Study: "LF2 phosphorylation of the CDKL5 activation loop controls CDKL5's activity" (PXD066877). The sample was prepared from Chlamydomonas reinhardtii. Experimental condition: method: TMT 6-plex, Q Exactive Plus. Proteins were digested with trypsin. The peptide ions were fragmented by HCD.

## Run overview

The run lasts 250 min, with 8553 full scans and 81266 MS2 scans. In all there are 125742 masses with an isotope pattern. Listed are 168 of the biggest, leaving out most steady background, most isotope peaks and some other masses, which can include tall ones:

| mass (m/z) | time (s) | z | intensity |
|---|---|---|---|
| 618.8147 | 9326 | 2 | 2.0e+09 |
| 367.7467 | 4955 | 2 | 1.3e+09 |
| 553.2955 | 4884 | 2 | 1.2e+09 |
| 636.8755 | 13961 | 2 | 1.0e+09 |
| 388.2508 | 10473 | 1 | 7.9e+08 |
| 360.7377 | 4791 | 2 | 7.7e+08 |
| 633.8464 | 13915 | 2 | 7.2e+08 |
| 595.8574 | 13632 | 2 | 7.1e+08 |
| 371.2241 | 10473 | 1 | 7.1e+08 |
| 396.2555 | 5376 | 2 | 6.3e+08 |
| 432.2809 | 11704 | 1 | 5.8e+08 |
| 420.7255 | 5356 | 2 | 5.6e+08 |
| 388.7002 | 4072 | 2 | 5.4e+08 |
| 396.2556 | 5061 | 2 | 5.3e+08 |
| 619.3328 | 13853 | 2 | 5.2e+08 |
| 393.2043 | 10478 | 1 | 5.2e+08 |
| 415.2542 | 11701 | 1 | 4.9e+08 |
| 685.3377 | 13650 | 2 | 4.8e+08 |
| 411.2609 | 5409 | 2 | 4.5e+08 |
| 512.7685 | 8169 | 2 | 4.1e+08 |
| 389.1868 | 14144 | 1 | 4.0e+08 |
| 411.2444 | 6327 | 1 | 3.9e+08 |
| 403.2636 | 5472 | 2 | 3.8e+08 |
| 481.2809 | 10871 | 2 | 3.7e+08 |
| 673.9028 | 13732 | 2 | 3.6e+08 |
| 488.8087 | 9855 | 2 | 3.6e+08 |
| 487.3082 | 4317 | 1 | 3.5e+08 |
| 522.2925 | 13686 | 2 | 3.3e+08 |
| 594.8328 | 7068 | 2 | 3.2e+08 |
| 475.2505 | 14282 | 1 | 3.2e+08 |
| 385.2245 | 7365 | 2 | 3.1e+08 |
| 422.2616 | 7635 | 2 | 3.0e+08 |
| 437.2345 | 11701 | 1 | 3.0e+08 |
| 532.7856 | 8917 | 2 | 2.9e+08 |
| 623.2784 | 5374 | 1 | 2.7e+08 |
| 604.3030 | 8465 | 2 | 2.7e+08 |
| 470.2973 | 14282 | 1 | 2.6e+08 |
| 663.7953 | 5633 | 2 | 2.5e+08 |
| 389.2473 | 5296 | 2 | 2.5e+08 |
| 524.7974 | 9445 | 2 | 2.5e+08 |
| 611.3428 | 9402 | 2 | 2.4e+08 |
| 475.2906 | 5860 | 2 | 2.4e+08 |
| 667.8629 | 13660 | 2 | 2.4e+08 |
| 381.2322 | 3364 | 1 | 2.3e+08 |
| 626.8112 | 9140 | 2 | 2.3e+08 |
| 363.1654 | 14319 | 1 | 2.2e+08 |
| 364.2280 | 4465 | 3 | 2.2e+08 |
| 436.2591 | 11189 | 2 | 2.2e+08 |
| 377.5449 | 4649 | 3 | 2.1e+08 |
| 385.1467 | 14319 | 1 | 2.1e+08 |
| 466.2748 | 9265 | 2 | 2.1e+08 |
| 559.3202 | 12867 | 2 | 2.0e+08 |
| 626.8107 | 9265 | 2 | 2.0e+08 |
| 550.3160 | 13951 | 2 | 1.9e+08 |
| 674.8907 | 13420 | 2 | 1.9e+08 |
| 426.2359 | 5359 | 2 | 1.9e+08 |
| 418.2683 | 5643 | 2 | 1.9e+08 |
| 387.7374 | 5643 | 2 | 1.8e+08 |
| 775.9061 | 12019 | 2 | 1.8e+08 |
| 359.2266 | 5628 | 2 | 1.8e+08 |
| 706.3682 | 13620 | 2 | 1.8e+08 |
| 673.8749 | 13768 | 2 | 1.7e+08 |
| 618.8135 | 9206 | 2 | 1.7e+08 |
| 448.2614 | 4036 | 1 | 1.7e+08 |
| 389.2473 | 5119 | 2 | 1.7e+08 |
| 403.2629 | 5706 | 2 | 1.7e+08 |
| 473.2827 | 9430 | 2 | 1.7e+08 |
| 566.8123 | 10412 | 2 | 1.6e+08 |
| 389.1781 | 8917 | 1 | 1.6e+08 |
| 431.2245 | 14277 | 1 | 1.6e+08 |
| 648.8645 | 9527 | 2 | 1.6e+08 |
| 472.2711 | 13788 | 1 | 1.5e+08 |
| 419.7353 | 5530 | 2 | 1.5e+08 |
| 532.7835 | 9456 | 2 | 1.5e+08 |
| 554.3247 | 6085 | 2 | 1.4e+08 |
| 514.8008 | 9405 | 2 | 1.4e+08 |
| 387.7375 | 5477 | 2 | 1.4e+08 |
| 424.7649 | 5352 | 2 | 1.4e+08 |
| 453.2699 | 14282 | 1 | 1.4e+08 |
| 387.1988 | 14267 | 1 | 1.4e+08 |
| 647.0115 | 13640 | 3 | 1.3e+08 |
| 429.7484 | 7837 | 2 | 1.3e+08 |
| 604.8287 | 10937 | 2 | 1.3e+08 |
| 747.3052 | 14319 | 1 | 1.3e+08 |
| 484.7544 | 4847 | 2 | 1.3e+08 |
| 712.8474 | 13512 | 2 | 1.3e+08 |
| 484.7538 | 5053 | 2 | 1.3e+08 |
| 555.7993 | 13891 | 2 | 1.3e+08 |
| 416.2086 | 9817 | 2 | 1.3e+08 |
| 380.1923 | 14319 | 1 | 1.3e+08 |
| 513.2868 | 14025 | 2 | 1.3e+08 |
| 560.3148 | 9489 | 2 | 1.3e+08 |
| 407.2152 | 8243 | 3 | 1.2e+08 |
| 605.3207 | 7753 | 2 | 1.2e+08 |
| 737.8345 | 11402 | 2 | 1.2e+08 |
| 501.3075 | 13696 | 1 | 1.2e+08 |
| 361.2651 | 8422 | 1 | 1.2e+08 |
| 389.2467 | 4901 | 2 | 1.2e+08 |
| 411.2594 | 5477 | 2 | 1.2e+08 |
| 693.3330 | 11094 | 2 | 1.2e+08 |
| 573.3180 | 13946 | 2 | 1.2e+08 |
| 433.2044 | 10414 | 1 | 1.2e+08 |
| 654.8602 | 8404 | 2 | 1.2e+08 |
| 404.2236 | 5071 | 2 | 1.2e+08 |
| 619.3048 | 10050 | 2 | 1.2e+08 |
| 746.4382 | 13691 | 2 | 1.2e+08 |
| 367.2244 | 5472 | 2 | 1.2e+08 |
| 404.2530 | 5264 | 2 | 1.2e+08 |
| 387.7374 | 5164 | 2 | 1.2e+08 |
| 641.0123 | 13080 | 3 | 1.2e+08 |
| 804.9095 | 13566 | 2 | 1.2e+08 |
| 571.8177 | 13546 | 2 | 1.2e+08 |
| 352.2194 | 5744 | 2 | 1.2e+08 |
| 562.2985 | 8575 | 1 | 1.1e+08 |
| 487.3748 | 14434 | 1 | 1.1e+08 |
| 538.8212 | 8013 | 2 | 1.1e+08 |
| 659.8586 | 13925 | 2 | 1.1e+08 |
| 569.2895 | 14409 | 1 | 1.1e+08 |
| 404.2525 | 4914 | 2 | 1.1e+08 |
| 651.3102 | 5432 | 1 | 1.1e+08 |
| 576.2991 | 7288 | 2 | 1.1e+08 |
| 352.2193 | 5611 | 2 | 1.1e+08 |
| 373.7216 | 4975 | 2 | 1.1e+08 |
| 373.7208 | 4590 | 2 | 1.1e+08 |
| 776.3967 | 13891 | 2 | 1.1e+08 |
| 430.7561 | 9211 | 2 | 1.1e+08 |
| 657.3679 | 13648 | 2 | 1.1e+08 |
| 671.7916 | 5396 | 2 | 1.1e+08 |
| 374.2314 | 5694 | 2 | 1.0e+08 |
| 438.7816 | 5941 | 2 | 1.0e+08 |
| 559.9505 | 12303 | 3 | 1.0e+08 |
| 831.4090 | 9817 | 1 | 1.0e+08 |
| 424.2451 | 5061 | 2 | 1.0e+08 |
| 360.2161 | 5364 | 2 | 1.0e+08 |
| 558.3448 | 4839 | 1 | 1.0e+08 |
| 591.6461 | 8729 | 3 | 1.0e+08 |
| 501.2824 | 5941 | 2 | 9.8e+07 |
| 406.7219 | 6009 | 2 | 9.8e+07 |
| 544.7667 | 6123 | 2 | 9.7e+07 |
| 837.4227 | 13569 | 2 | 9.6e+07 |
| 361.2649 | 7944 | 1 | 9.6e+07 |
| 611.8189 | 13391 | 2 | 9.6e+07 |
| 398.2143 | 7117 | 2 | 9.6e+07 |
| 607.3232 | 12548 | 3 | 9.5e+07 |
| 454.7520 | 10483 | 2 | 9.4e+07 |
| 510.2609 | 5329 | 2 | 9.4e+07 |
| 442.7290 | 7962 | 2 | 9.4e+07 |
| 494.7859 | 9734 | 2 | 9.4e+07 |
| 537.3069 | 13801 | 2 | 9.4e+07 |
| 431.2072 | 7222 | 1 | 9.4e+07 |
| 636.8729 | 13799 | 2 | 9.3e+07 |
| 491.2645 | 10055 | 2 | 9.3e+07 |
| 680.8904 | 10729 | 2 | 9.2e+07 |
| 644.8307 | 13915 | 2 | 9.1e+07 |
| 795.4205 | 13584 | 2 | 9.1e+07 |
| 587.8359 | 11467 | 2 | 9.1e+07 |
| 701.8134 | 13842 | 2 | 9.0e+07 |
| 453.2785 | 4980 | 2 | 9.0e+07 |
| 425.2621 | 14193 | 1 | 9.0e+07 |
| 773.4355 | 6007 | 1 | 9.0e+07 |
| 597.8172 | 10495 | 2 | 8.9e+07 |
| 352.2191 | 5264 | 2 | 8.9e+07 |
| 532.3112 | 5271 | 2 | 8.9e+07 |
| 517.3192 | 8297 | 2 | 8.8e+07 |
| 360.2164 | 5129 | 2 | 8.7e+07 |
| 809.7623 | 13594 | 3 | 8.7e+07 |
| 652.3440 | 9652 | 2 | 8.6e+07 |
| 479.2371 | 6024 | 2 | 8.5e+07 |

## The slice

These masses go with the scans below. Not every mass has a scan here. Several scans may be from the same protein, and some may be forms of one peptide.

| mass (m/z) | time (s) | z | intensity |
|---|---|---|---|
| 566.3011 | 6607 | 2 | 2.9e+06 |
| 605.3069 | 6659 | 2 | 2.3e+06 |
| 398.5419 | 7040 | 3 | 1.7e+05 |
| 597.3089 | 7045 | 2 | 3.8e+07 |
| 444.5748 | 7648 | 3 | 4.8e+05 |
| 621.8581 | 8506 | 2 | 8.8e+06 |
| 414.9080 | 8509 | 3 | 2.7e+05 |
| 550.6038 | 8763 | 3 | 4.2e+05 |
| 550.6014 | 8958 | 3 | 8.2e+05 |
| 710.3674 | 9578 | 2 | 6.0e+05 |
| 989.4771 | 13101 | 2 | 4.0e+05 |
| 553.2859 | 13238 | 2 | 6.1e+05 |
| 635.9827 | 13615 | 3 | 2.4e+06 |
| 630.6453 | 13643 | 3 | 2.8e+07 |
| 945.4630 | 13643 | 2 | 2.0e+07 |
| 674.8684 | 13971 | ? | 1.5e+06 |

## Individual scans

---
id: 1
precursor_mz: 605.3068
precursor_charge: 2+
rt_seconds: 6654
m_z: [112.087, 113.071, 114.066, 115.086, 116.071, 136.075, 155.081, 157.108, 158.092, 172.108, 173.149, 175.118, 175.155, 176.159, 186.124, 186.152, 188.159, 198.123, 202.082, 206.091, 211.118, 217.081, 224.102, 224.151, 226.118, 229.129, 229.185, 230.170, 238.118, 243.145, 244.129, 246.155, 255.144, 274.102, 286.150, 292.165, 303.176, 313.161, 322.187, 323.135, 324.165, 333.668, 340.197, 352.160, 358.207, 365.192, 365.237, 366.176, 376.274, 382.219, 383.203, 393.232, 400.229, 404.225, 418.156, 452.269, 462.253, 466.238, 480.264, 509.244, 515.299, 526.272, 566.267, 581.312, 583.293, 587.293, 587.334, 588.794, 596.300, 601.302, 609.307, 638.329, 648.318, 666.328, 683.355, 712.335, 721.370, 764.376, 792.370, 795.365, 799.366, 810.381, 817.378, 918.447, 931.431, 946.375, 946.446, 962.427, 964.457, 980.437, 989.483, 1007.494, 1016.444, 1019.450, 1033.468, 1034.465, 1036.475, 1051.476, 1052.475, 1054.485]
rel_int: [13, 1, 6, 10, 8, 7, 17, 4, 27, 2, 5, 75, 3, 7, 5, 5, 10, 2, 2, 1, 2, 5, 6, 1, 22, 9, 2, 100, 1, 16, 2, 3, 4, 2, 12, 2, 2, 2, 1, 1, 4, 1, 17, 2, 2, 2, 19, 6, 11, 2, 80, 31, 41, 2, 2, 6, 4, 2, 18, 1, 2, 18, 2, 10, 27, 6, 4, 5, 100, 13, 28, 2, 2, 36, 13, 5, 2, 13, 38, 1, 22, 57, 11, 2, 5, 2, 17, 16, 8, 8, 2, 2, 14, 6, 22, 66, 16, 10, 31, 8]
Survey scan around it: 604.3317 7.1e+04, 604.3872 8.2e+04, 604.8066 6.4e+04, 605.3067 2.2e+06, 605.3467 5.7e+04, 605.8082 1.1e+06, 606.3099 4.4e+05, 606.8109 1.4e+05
Top hit: not identified

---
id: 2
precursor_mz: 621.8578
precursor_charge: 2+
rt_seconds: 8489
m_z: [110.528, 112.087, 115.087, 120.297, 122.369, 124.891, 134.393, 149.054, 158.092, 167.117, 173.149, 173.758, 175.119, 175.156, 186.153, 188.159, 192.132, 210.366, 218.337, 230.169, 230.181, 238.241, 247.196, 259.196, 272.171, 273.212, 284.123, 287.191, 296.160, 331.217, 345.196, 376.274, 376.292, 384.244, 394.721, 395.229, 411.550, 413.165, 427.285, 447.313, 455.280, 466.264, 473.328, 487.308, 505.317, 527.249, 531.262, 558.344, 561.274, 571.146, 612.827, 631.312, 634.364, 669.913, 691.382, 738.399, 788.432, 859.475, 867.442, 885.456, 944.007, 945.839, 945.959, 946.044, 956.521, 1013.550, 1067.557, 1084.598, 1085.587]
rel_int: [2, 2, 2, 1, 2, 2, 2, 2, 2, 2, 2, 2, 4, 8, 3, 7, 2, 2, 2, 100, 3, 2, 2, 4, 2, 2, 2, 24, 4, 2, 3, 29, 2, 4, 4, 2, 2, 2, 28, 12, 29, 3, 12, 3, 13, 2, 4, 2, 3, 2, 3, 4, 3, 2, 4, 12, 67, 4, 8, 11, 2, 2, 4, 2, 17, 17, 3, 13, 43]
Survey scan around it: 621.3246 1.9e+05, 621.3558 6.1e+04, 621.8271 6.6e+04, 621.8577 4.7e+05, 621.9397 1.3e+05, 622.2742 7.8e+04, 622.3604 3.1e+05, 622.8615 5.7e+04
Top hit: [+229.1629]-GPAPGEEK[+229.1629] [99%]
Marked peaks:
230.169	cleaved tag
259.196	a1
284.123	internal PGE
287.191	b1
376.274	y1
384.244	b2
394.721	y5^2
413.165	internal PGEE
427.285	a3
455.280	b3
487.308	y2-H2O
505.317	y2
634.364	y3
691.382	y4
738.399	b6
788.432	y5
859.475	y6
867.442	b7
956.521	y7

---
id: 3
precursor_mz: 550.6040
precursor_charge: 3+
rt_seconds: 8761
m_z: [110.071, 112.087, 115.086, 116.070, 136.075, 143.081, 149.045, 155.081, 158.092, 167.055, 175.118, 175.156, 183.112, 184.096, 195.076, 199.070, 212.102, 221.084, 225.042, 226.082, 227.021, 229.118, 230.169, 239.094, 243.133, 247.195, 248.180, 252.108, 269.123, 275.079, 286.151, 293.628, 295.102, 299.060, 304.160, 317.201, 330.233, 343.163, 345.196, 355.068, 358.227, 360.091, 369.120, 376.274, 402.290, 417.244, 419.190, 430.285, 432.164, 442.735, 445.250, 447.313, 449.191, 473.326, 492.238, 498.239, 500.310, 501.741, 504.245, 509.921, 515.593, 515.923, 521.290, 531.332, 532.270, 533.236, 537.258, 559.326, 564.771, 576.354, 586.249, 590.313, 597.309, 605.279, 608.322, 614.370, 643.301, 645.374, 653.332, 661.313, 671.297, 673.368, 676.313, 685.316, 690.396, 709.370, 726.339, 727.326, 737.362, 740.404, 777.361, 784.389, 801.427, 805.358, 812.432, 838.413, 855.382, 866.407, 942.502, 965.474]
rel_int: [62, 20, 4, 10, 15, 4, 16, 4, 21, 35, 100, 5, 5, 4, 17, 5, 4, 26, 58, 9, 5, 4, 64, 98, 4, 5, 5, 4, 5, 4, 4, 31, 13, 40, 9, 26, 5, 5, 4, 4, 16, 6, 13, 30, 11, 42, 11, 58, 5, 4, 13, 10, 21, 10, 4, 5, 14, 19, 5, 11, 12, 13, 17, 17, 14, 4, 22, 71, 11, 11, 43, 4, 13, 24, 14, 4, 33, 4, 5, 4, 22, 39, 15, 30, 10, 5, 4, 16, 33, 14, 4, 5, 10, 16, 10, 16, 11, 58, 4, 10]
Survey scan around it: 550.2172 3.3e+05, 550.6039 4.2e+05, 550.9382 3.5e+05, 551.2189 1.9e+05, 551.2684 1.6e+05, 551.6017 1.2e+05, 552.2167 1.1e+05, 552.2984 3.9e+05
Top hit: [+229.1629]-QYSEQ[+0.9840]VVHNC[+57.0215]R [90%]
Marked peaks:
110.071	immonium H
112.087	immonium R-NH3
136.075	immonium Y
158.092	y1-NH3
175.118	y1
230.169	cleaved tag
293.628	y4^2
330.233	a1
343.163	y5^2
358.227	b1
432.164	y3-NH3
449.191	y3
521.290	b2
586.249	y4
590.313	b3-H2O
608.322	b3
685.316	y5
709.370	a4
737.362	b4
784.389	y6
838.413	a5
866.407	b5
965.474	b6

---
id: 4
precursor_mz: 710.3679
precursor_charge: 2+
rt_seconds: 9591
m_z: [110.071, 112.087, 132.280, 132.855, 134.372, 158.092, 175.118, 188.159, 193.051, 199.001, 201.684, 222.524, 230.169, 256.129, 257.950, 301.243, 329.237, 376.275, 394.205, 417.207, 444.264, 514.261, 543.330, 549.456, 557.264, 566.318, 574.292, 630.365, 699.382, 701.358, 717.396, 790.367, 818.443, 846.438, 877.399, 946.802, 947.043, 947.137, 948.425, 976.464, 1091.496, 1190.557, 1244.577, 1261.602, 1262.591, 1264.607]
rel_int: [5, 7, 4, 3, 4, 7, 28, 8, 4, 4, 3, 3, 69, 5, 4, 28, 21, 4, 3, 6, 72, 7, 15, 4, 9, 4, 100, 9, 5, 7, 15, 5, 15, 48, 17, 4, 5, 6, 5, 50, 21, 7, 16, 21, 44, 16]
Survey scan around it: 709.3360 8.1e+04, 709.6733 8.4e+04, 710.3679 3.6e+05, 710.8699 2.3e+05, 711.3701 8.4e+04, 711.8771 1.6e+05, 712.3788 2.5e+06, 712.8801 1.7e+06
Top hit: [+229.1629]-VDVSSEPGTSGR [99%]
Marked peaks:
112.087	immonium R-NH3
158.092	y1-NH3
175.118	y1
230.169	cleaved tag
256.129	internal PGT
301.243	a1
329.237	b1
444.264	b2
543.330	b3
557.264	y6-NH3
574.292	y6
630.365	b4
699.382	b5-H2O
701.358	prec-H2O^2
717.396	b5
790.367	y8
818.443	a6
846.438	b6
877.399	y9
976.464	y10
1091.496	y11

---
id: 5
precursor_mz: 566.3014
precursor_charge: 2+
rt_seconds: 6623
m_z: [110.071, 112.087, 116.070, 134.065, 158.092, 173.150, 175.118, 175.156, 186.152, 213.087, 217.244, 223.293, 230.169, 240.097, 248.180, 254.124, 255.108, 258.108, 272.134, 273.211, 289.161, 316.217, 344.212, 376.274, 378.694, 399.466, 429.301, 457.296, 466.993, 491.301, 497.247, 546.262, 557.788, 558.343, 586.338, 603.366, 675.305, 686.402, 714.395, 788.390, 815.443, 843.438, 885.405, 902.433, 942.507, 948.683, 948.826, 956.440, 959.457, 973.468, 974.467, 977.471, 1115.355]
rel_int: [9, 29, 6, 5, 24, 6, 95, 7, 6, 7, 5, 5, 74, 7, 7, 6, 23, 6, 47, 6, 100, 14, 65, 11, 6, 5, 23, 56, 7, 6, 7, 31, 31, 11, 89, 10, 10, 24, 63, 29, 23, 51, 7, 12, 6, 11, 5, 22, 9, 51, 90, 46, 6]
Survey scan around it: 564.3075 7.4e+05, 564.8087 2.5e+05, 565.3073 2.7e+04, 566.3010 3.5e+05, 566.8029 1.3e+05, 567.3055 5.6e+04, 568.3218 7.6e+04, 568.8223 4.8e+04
Top hit: [+229.1629]-NLEQENR [99%]
Marked peaks:
112.087	immonium R-NH3
158.092	y1-NH3
175.118	y1
230.169	cleaved tag
240.097	internal EQ-H2O
258.108	internal EQ
272.134	y2-NH3
289.161	y2
316.217	a1
344.212	b1
429.301	a2
457.296	b2
546.262	y4
557.788	prec-NH3^2
558.343	a3
586.338	b3
675.305	y5
686.402	a4
714.395	b4
788.390	y6
815.443	a5
843.438	b5

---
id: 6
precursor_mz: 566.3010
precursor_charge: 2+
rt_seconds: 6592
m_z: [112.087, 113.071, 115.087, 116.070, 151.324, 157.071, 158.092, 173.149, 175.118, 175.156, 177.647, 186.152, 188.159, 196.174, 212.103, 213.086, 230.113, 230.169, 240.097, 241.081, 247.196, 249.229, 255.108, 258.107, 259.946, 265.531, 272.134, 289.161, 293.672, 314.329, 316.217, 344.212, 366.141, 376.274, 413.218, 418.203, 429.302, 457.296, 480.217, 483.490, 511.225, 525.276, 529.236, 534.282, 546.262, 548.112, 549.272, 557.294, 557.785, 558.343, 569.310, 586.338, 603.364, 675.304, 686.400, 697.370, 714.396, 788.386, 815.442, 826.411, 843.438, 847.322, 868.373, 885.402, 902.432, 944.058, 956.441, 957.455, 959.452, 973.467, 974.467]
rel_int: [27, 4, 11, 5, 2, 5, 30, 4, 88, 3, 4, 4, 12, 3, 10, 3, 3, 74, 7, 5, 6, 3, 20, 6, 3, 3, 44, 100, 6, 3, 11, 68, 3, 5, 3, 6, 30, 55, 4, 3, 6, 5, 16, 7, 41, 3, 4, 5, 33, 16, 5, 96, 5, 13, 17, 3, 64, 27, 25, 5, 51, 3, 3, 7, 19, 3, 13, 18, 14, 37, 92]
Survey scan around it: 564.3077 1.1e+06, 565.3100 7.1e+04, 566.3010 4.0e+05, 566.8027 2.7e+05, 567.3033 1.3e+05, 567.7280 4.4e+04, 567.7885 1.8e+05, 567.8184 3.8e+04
The same precursor as scan 5. Shared peaks include scan 5's b3, b4, b5, y1, y2, y4, y5 and y6.
Top hit: [+229.1629]-NLEQENR [99%]
Marked peaks:
112.087	immonium R-NH3
158.092	y1-NH3
175.118	y1
230.113	internal EQ-CO
230.169	cleaved tag
240.097	internal EQ-H2O
258.107	internal EQ
272.134	y2-NH3
289.161	y2
316.217	a1
344.212	b1
418.203	y3
429.302	a2
457.296	b2
529.236	y4-NH3
546.262	y4
557.294	prec-H2O^2
557.785	prec-NH3^2
558.343	a3
569.310	b3-NH3
586.338	b3
675.304	y5
686.400	a4
697.370	b4-NH3
714.396	b4
788.386	y6
815.442	a5
826.411	b5-NH3
843.438	b5

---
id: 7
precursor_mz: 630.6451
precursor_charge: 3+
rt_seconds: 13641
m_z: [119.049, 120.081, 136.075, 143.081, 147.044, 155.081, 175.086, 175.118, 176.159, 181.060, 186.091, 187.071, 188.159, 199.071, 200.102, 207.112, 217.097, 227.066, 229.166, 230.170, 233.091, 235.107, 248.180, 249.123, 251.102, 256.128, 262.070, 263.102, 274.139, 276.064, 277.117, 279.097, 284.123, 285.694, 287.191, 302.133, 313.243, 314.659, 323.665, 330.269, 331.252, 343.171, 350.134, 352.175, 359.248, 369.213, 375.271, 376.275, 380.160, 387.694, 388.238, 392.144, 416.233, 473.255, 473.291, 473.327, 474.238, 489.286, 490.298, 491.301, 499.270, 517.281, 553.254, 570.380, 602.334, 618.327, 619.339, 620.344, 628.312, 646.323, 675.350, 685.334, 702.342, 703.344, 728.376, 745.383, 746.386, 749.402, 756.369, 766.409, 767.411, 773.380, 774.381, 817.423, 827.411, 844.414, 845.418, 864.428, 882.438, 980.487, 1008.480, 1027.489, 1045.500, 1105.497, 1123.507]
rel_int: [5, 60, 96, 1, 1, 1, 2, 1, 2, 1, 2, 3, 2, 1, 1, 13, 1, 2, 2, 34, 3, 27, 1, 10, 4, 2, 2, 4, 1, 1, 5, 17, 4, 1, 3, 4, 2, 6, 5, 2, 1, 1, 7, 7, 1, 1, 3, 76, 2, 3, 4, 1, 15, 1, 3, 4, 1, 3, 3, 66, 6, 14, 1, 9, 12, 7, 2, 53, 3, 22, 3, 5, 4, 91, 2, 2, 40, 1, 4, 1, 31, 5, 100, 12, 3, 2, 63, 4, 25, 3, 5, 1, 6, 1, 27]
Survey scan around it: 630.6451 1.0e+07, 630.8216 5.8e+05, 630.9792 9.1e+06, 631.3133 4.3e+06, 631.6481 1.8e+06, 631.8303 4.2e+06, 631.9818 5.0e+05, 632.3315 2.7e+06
Top hit: [+229.1629]-GETEGAAYDFEDK[+229.1629] [99%]
Marked peaks:
120.081	immonium F
136.075	immonium Y
143.081	internal AA
187.071	internal EG
200.102	internal GAA
207.112	internal AY-CO
230.170	cleaved tag
235.107	internal AY
249.123	internal FE-CO
251.102	internal YD-CO
263.102	internal DF
277.117	internal FE
279.097	internal YD
287.191	b1
350.134	internal AYD
359.248	y1-NH3
376.275	y1
388.238	a2
392.144	internal DFE
416.233	b2
473.291	y2-H2O
489.286	a3
491.301	y2
499.270	b3-H2O
517.281	b3
602.334	y3-H2O
618.327	a4
620.344	y3
628.312	b4-H2O
646.323	b4
675.350	a5
685.334	b5-H2O
703.344	b5
746.386	a6
749.402	y4-H2O
756.369	b6-H2O
767.411	y4
774.381	b6
817.423	a7
827.411	b7-H2O
845.418	b7
864.428	y5-H2O
882.438	y5
980.487	a8
1008.480	b8
1027.489	y6-H2O
1045.500	y6
1105.497	b9-H2O
1123.507	b9

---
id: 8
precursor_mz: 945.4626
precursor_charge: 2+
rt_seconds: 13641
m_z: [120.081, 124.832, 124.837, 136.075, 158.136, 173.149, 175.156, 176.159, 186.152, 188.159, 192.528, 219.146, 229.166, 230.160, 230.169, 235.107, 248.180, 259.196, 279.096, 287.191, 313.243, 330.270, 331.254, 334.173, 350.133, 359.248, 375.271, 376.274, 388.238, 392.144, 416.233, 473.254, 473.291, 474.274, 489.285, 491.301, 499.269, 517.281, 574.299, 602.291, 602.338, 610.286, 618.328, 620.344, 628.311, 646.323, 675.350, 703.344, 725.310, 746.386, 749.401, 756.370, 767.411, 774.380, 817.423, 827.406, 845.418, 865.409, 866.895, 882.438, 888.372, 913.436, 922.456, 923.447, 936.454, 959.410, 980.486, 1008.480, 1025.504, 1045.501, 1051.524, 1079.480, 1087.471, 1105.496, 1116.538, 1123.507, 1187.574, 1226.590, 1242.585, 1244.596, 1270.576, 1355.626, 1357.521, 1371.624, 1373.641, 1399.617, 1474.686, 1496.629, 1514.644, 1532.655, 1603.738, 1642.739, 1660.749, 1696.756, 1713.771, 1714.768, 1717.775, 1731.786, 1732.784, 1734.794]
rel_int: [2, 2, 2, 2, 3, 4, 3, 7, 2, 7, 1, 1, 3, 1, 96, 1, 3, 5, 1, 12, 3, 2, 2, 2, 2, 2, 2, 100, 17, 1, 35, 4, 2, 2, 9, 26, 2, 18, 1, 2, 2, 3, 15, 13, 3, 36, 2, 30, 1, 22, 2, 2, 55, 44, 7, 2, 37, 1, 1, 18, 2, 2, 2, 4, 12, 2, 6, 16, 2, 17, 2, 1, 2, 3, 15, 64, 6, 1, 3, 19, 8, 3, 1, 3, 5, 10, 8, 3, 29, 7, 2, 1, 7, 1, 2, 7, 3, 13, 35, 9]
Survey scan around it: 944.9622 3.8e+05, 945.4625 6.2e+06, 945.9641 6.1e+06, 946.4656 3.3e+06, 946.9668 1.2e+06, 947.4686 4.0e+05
The same neutral mass as scan 7, at another charge and at about the same time. The peaks in common include that scan's b8, b9, y1, y2, y3, y4, y5 and y6.
Top hit: [+229.1629]-GETEGAAYDFEDK[+229.1629] [99%]
Marked peaks:
120.081	immonium F
136.075	immonium Y
230.169	cleaved tag
235.107	internal AY
259.196	a1
279.096	internal YD
287.191	b1
350.133	internal AYD
359.248	y1-NH3
376.274	y1
388.238	a2
392.144	internal DFE
416.233	b2
473.291	y2-H2O
474.274	y2-NH3
489.285	a3
491.301	y2
499.269	b3-H2O
517.281	b3
602.338	y3-H2O
618.328	a4
620.344	y3
628.311	b4-H2O
646.323	b4
675.350	a5
703.344	b5
746.386	a6
749.401	y4-H2O
756.370	b6-H2O
767.411	y4
774.380	b6
817.423	a7
827.406	b7-H2O
845.418	b7
865.409	y5-NH3
882.438	y5
936.454	prec-H2O^2
980.486	a8
1008.480	b8
1045.501	y6
1105.496	b9-H2O
1116.538	y7
1123.507	b9
1187.574	y8
1226.590	y9-H2O
1242.585	a10
1244.596	y9
1270.576	b10
1355.626	y10-H2O
1371.624	a11
1373.641	y10
1399.617	b11
1474.686	y11
1496.629	b12-H2O
1514.644	b12
1603.738	y12

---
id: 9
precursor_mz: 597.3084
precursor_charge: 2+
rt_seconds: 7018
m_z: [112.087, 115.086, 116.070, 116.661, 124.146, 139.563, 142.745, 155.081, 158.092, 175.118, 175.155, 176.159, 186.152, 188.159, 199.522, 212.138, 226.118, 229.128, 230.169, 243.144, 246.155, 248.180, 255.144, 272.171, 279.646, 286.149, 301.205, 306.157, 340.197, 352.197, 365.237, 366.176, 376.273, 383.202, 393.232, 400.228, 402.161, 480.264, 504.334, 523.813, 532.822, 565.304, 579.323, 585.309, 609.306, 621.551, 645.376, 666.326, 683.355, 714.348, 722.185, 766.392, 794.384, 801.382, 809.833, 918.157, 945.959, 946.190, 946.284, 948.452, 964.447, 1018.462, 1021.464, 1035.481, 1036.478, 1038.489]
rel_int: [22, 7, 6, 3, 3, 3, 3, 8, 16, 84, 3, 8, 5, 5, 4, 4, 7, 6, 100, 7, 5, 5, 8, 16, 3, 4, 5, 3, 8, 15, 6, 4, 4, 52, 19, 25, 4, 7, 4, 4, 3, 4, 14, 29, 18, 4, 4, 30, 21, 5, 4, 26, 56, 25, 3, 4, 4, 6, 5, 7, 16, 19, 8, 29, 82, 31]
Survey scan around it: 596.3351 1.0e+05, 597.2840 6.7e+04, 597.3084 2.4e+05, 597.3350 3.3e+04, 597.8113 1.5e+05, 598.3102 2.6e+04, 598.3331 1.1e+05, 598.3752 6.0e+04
Top hit: [+229.1629]-YSEGQPGAR [99%]
Marked peaks:
112.087	immonium R-NH3
155.081	internal PG
158.092	y1-NH3
175.118	y1
226.118	internal QP
229.128	y2-NH3
230.169	cleaved tag
246.155	y2
286.149	y3-NH3
365.237	a1
383.202	y4-NH3
393.232	b1
400.228	y4
402.161	internal SEGQ
480.264	b2
585.309	y6
609.306	b3
666.326	b4
714.348	y7
766.392	a5
794.384	b5
801.382	y8
948.452	b7

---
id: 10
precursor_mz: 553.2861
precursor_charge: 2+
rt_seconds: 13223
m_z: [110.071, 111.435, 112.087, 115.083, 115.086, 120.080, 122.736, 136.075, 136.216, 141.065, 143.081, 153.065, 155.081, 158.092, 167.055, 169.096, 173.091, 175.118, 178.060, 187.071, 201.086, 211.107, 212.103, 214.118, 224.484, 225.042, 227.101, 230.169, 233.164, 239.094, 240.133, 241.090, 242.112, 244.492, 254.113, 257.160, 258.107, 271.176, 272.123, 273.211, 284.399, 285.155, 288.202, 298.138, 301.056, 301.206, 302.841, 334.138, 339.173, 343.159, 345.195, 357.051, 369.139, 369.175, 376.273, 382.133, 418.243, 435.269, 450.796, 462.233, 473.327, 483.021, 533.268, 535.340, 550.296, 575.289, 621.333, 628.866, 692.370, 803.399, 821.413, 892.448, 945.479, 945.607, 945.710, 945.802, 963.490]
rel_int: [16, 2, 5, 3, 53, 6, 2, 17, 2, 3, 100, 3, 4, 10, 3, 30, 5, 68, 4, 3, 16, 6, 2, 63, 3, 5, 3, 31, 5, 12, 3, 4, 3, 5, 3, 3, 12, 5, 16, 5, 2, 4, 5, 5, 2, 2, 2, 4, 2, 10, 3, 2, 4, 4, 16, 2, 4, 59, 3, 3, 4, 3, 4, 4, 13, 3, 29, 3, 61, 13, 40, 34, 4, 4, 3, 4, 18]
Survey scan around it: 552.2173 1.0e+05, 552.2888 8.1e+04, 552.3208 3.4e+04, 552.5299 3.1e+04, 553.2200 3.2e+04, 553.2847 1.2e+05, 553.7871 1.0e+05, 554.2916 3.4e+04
Top hit: AAAAEAADFLR [99%]
Marked peaks:
112.087	immonium R-NH3
115.086	a2
120.080	immonium F
143.081	b2
158.092	y1-NH3
173.091	internal AE-CO
175.118	y1
187.071	internal AD
201.086	internal AE
214.118	b3
254.113	internal AAE-H2O
257.160	a4
258.107	internal AAD
271.176	y2-NH3
272.123	internal AAE
285.155	b4
288.202	y2
334.138	internal ADF
343.159	internal AAAE
418.243	y3-NH3
435.269	y3
533.268	y4-NH3
550.296	y4
621.333	y5
692.370	y6
803.399	y7-H2O
821.413	y7
892.448	y8
945.479	y9-H2O
963.490	y9

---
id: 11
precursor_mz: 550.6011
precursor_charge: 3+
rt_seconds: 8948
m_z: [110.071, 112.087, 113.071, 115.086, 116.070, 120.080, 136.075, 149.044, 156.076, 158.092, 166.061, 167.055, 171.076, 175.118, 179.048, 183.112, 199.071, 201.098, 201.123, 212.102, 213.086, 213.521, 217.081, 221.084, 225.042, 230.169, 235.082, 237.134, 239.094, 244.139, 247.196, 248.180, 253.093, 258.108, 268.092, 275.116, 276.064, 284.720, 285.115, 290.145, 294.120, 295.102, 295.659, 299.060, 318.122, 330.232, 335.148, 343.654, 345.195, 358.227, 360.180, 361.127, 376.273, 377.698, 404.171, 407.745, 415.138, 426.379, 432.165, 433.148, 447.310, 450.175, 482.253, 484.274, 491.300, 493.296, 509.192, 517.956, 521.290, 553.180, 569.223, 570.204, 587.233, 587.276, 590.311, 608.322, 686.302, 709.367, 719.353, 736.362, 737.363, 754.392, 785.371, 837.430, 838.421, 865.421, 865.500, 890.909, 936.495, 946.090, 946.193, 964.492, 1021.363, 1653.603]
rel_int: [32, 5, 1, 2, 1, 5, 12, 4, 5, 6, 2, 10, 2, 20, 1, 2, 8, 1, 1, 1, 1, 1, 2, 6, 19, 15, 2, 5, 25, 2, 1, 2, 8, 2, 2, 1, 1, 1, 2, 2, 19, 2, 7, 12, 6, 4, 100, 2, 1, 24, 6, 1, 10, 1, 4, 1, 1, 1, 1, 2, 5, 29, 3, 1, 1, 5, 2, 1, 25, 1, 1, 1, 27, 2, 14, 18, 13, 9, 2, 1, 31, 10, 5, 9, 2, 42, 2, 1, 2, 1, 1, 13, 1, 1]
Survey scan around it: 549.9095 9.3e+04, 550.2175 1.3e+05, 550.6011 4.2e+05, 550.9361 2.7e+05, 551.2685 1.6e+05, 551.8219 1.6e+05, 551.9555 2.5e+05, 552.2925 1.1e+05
Same precursor as scan 3, but 3 min later. A modification may sit on another residue here, which would move the fragments between the two sites. Shared peaks include scan 3's b1, b2, b3, b4 and y1.
Top hit: [+229.1629]-QYSEQVVHN[+0.9840]C[+57.0215]R [99%]
Marked peaks:
110.071	immonium H
112.087	immonium R-NH3
136.075	immonium Y
158.092	y1-NH3
175.118	y1
199.071	internal SE-H2O
217.081	internal SE
230.169	cleaved tag
237.134	internal VH
253.093	internal HN[+0.9840]
258.108	internal EQ
276.064	internal N[+0.9840]C[+57.0215]
294.120	y4^2
318.122	y2-NH3
330.232	a1
335.148	y2
343.654	y5^2
358.227	b1
432.165	y3-H2O
433.148	y3-NH3
450.175	y3
493.296	a2
521.290	b2
569.223	y4-H2O
570.204	y4-NH3
587.233	y4
590.311	b3-H2O
608.322	b3
686.302	y5
709.367	a4
719.353	b4-H2O
737.363	b4
785.371	y6
837.430	a5
865.421	b5
936.495	a6
964.492	b6

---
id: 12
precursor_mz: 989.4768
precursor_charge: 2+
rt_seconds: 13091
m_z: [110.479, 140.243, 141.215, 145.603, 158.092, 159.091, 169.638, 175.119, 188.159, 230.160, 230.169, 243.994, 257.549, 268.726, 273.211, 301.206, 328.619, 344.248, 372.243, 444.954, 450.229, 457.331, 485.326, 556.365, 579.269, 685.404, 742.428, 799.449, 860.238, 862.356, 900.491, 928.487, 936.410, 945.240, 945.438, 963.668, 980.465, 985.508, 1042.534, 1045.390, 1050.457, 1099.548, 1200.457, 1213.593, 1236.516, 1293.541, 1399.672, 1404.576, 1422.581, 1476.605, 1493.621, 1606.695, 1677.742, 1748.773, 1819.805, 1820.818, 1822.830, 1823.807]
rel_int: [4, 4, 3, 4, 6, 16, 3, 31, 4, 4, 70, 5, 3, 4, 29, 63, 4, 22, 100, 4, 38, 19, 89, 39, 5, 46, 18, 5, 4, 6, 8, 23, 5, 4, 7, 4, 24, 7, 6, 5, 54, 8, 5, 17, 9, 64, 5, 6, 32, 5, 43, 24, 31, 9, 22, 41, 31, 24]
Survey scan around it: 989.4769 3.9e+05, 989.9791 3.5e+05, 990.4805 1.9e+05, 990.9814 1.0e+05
Top hit: [+229.1629]-AALAEGGEGGGNWESSTR [99%]
Marked peaks:
158.092	y1-NH3
159.091	immonium W
175.119	y1
230.169	cleaved tag
273.211	a1
301.206	b1
344.248	a2
372.243	b2
450.229	y4
457.331	a3
485.326	b3
556.365	b4
579.269	y5
685.404	b5
742.428	b6
799.449	b7
862.356	y7-NH3
900.491	a8
928.487	b8
936.410	y8
980.465	prec-H2O^2
985.508	b9
1042.534	b10
1050.457	y10
1099.548	b11
1213.593	b12
1236.516	y12
1293.541	y13
1399.672	b13
1404.576	y14-H2O
1422.581	y14
1476.605	y15-NH3
1493.621	y15
1606.695	y16
1677.742	y17

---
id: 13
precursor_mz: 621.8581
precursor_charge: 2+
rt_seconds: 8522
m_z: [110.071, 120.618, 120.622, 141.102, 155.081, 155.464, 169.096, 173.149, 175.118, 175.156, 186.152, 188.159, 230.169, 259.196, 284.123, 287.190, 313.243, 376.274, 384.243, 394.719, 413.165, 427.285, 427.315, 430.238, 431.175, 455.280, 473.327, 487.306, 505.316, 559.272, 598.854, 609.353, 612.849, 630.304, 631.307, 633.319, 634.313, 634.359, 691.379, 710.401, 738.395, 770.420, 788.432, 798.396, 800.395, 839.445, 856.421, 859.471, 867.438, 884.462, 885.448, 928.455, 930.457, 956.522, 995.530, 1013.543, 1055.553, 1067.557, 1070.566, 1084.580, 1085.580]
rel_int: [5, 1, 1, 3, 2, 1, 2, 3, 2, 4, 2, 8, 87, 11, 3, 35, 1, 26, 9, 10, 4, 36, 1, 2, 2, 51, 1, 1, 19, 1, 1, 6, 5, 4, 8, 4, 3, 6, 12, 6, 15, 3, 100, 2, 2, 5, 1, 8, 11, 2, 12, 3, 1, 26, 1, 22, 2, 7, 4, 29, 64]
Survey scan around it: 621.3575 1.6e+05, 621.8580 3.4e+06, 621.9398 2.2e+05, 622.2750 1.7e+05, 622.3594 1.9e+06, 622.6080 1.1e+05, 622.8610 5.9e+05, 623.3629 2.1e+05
Same precursor as scan 2. Shared peaks include that scan's y1, y2, y3, y4, y5, y5^2, y6 and y7.
Top hit: [+229.1629]-GPAPGEEK[+229.1629] [99%]
Marked peaks:
141.102	internal PA-CO
155.081	internal PG
169.096	internal PA
230.169	cleaved tag
259.196	a1
284.123	internal PGE
287.190	b1
376.274	y1
384.243	b2
394.719	y5^2
413.165	internal PGEE
427.285	a3
430.238	y6^2
455.280	b3
487.306	y2-H2O
505.316	y2
609.353	b5
612.849	prec-H2O^2
634.359	y3
691.379	y4
710.401	a6
738.395	b6
770.420	y5-H2O
788.432	y5
839.445	a7
859.471	y6
867.438	b7
956.522	y7

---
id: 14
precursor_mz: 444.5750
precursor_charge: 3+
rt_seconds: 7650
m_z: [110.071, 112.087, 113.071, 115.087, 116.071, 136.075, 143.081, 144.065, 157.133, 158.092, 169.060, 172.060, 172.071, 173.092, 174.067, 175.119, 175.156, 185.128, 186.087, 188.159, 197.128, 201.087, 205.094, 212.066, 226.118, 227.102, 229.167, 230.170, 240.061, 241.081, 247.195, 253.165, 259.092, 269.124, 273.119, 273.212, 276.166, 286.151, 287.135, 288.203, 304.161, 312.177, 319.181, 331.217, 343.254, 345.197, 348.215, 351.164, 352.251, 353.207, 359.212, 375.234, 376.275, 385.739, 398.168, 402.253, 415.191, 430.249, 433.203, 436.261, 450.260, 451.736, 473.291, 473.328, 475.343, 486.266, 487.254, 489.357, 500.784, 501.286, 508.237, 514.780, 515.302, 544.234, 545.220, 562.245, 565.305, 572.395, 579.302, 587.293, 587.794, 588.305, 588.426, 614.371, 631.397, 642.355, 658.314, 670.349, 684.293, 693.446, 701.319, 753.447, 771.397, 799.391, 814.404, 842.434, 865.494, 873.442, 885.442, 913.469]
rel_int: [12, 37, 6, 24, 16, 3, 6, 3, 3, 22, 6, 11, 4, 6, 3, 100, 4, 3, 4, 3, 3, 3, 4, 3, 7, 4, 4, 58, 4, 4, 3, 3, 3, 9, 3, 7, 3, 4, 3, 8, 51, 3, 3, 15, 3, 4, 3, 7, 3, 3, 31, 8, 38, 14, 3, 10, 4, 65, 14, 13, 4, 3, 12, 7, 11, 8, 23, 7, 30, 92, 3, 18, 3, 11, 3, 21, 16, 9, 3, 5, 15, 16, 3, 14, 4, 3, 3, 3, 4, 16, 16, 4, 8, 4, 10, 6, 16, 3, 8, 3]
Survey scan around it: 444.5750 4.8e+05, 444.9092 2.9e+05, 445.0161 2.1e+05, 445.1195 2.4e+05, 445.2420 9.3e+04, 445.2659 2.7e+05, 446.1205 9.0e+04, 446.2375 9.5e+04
Top hit: [+229.1629]-EAALREEER [99%]
Marked peaks:
112.087	immonium R-NH3
115.087	internal AA-CO
143.081	internal AA
157.133	internal AL-CO
158.092	y1-NH3
175.119	y1
185.128	internal AL
230.170	cleaved tag
241.081	internal EE-H2O
259.092	internal EE
286.151	y2-H2O
287.135	y2-NH3
304.161	y2
331.217	a1
351.164	y5-NH3^2
359.212	b1
385.739	b5^2
402.253	a2
415.191	y3-H2O
430.249	b2
433.203	y3
450.260	b6^2
451.736	y7^2
473.291	a3
487.254	y8^2
501.286	b3
514.780	b7^2
544.234	y4-H2O
545.220	y4-NH3
562.245	y4
579.302	b8^2
614.371	b4
701.319	y5-NH3
753.447	b5-NH3
814.404	y6-NH3
885.442	y7-NH3

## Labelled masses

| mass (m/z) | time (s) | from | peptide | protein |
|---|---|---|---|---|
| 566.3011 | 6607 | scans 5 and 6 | [+229.1629]-NLEQENR | Uncharacterized protein (A0A2K3DBQ1) |
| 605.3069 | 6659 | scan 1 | unlabelled | - |
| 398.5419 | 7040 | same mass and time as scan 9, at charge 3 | [+229.1629]-YSEGQPGAR | Serine hydroxymethyltransferase (A0A2K3DQH9) |
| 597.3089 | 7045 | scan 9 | [+229.1629]-YSEGQPGAR | Serine hydroxymethyltransferase (A0A2K3DQH9) |
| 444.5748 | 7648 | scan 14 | [+229.1629]-EAALREEER | Uncharacterized protein (A0A2K3DBQ1) |
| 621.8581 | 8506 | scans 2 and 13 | [+229.1629]-GPAPGEEK[+229.1629] | Uncharacterized protein (A0A2K3DBQ1) |
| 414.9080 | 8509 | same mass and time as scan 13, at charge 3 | [+229.1629]-GPAPGEEK[+229.1629] | Uncharacterized protein (A0A2K3DBQ1) |
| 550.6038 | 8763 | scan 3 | [+229.1629]-QYSEQ[+0.9840]VVHNC[+57.0215]R | Serine hydroxymethyltransferase (A0A2K3DQH9) |
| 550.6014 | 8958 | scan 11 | [+229.1629]-QYSEQVVHN[+0.9840]C[+57.0215]R | Serine hydroxymethyltransferase (A0A2K3DQH9) |
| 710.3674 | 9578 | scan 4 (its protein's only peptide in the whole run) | [+229.1629]-VDVSSEPGTSGR | EF-hand domain-containing protein (A0A2K3DMN5) (rests on one peptide) |
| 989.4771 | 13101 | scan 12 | [+229.1629]-AALAEGGEGGGNWESSTR | Uncharacterized protein (A0A2K3DBQ1) |
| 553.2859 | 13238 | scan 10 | AAAAEAADFLR | Uncharacterized protein (A0A2K3DBQ1) |
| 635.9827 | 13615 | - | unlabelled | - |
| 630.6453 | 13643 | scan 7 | [+229.1629]-GETEGAAYDFEDK[+229.1629] | Serine hydroxymethyltransferase (A0A2K3DQH9) |
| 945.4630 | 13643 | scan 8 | [+229.1629]-GETEGAAYDFEDK[+229.1629] | Serine hydroxymethyltransferase (A0A2K3DQH9) |
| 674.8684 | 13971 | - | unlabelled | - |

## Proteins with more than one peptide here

- Scans 2, 5, 6, 10, 12, 13 and 14: 5 peptides of Uncharacterized protein (CHLRE_10g458600v5, A0A2K3DBQ1). These scans cover residues 62-77, 306-313, 382-399 and 412-422 of its 458 residues.
- Scans 3, 7, 8, 9 and 11: 3 peptides of Serine hydroxymethyltransferase (CHLRE_06g293950v5, A0A2K3DQH9). These scans cover residues 75-83, 284-296 and 331-341 of its 488 residues.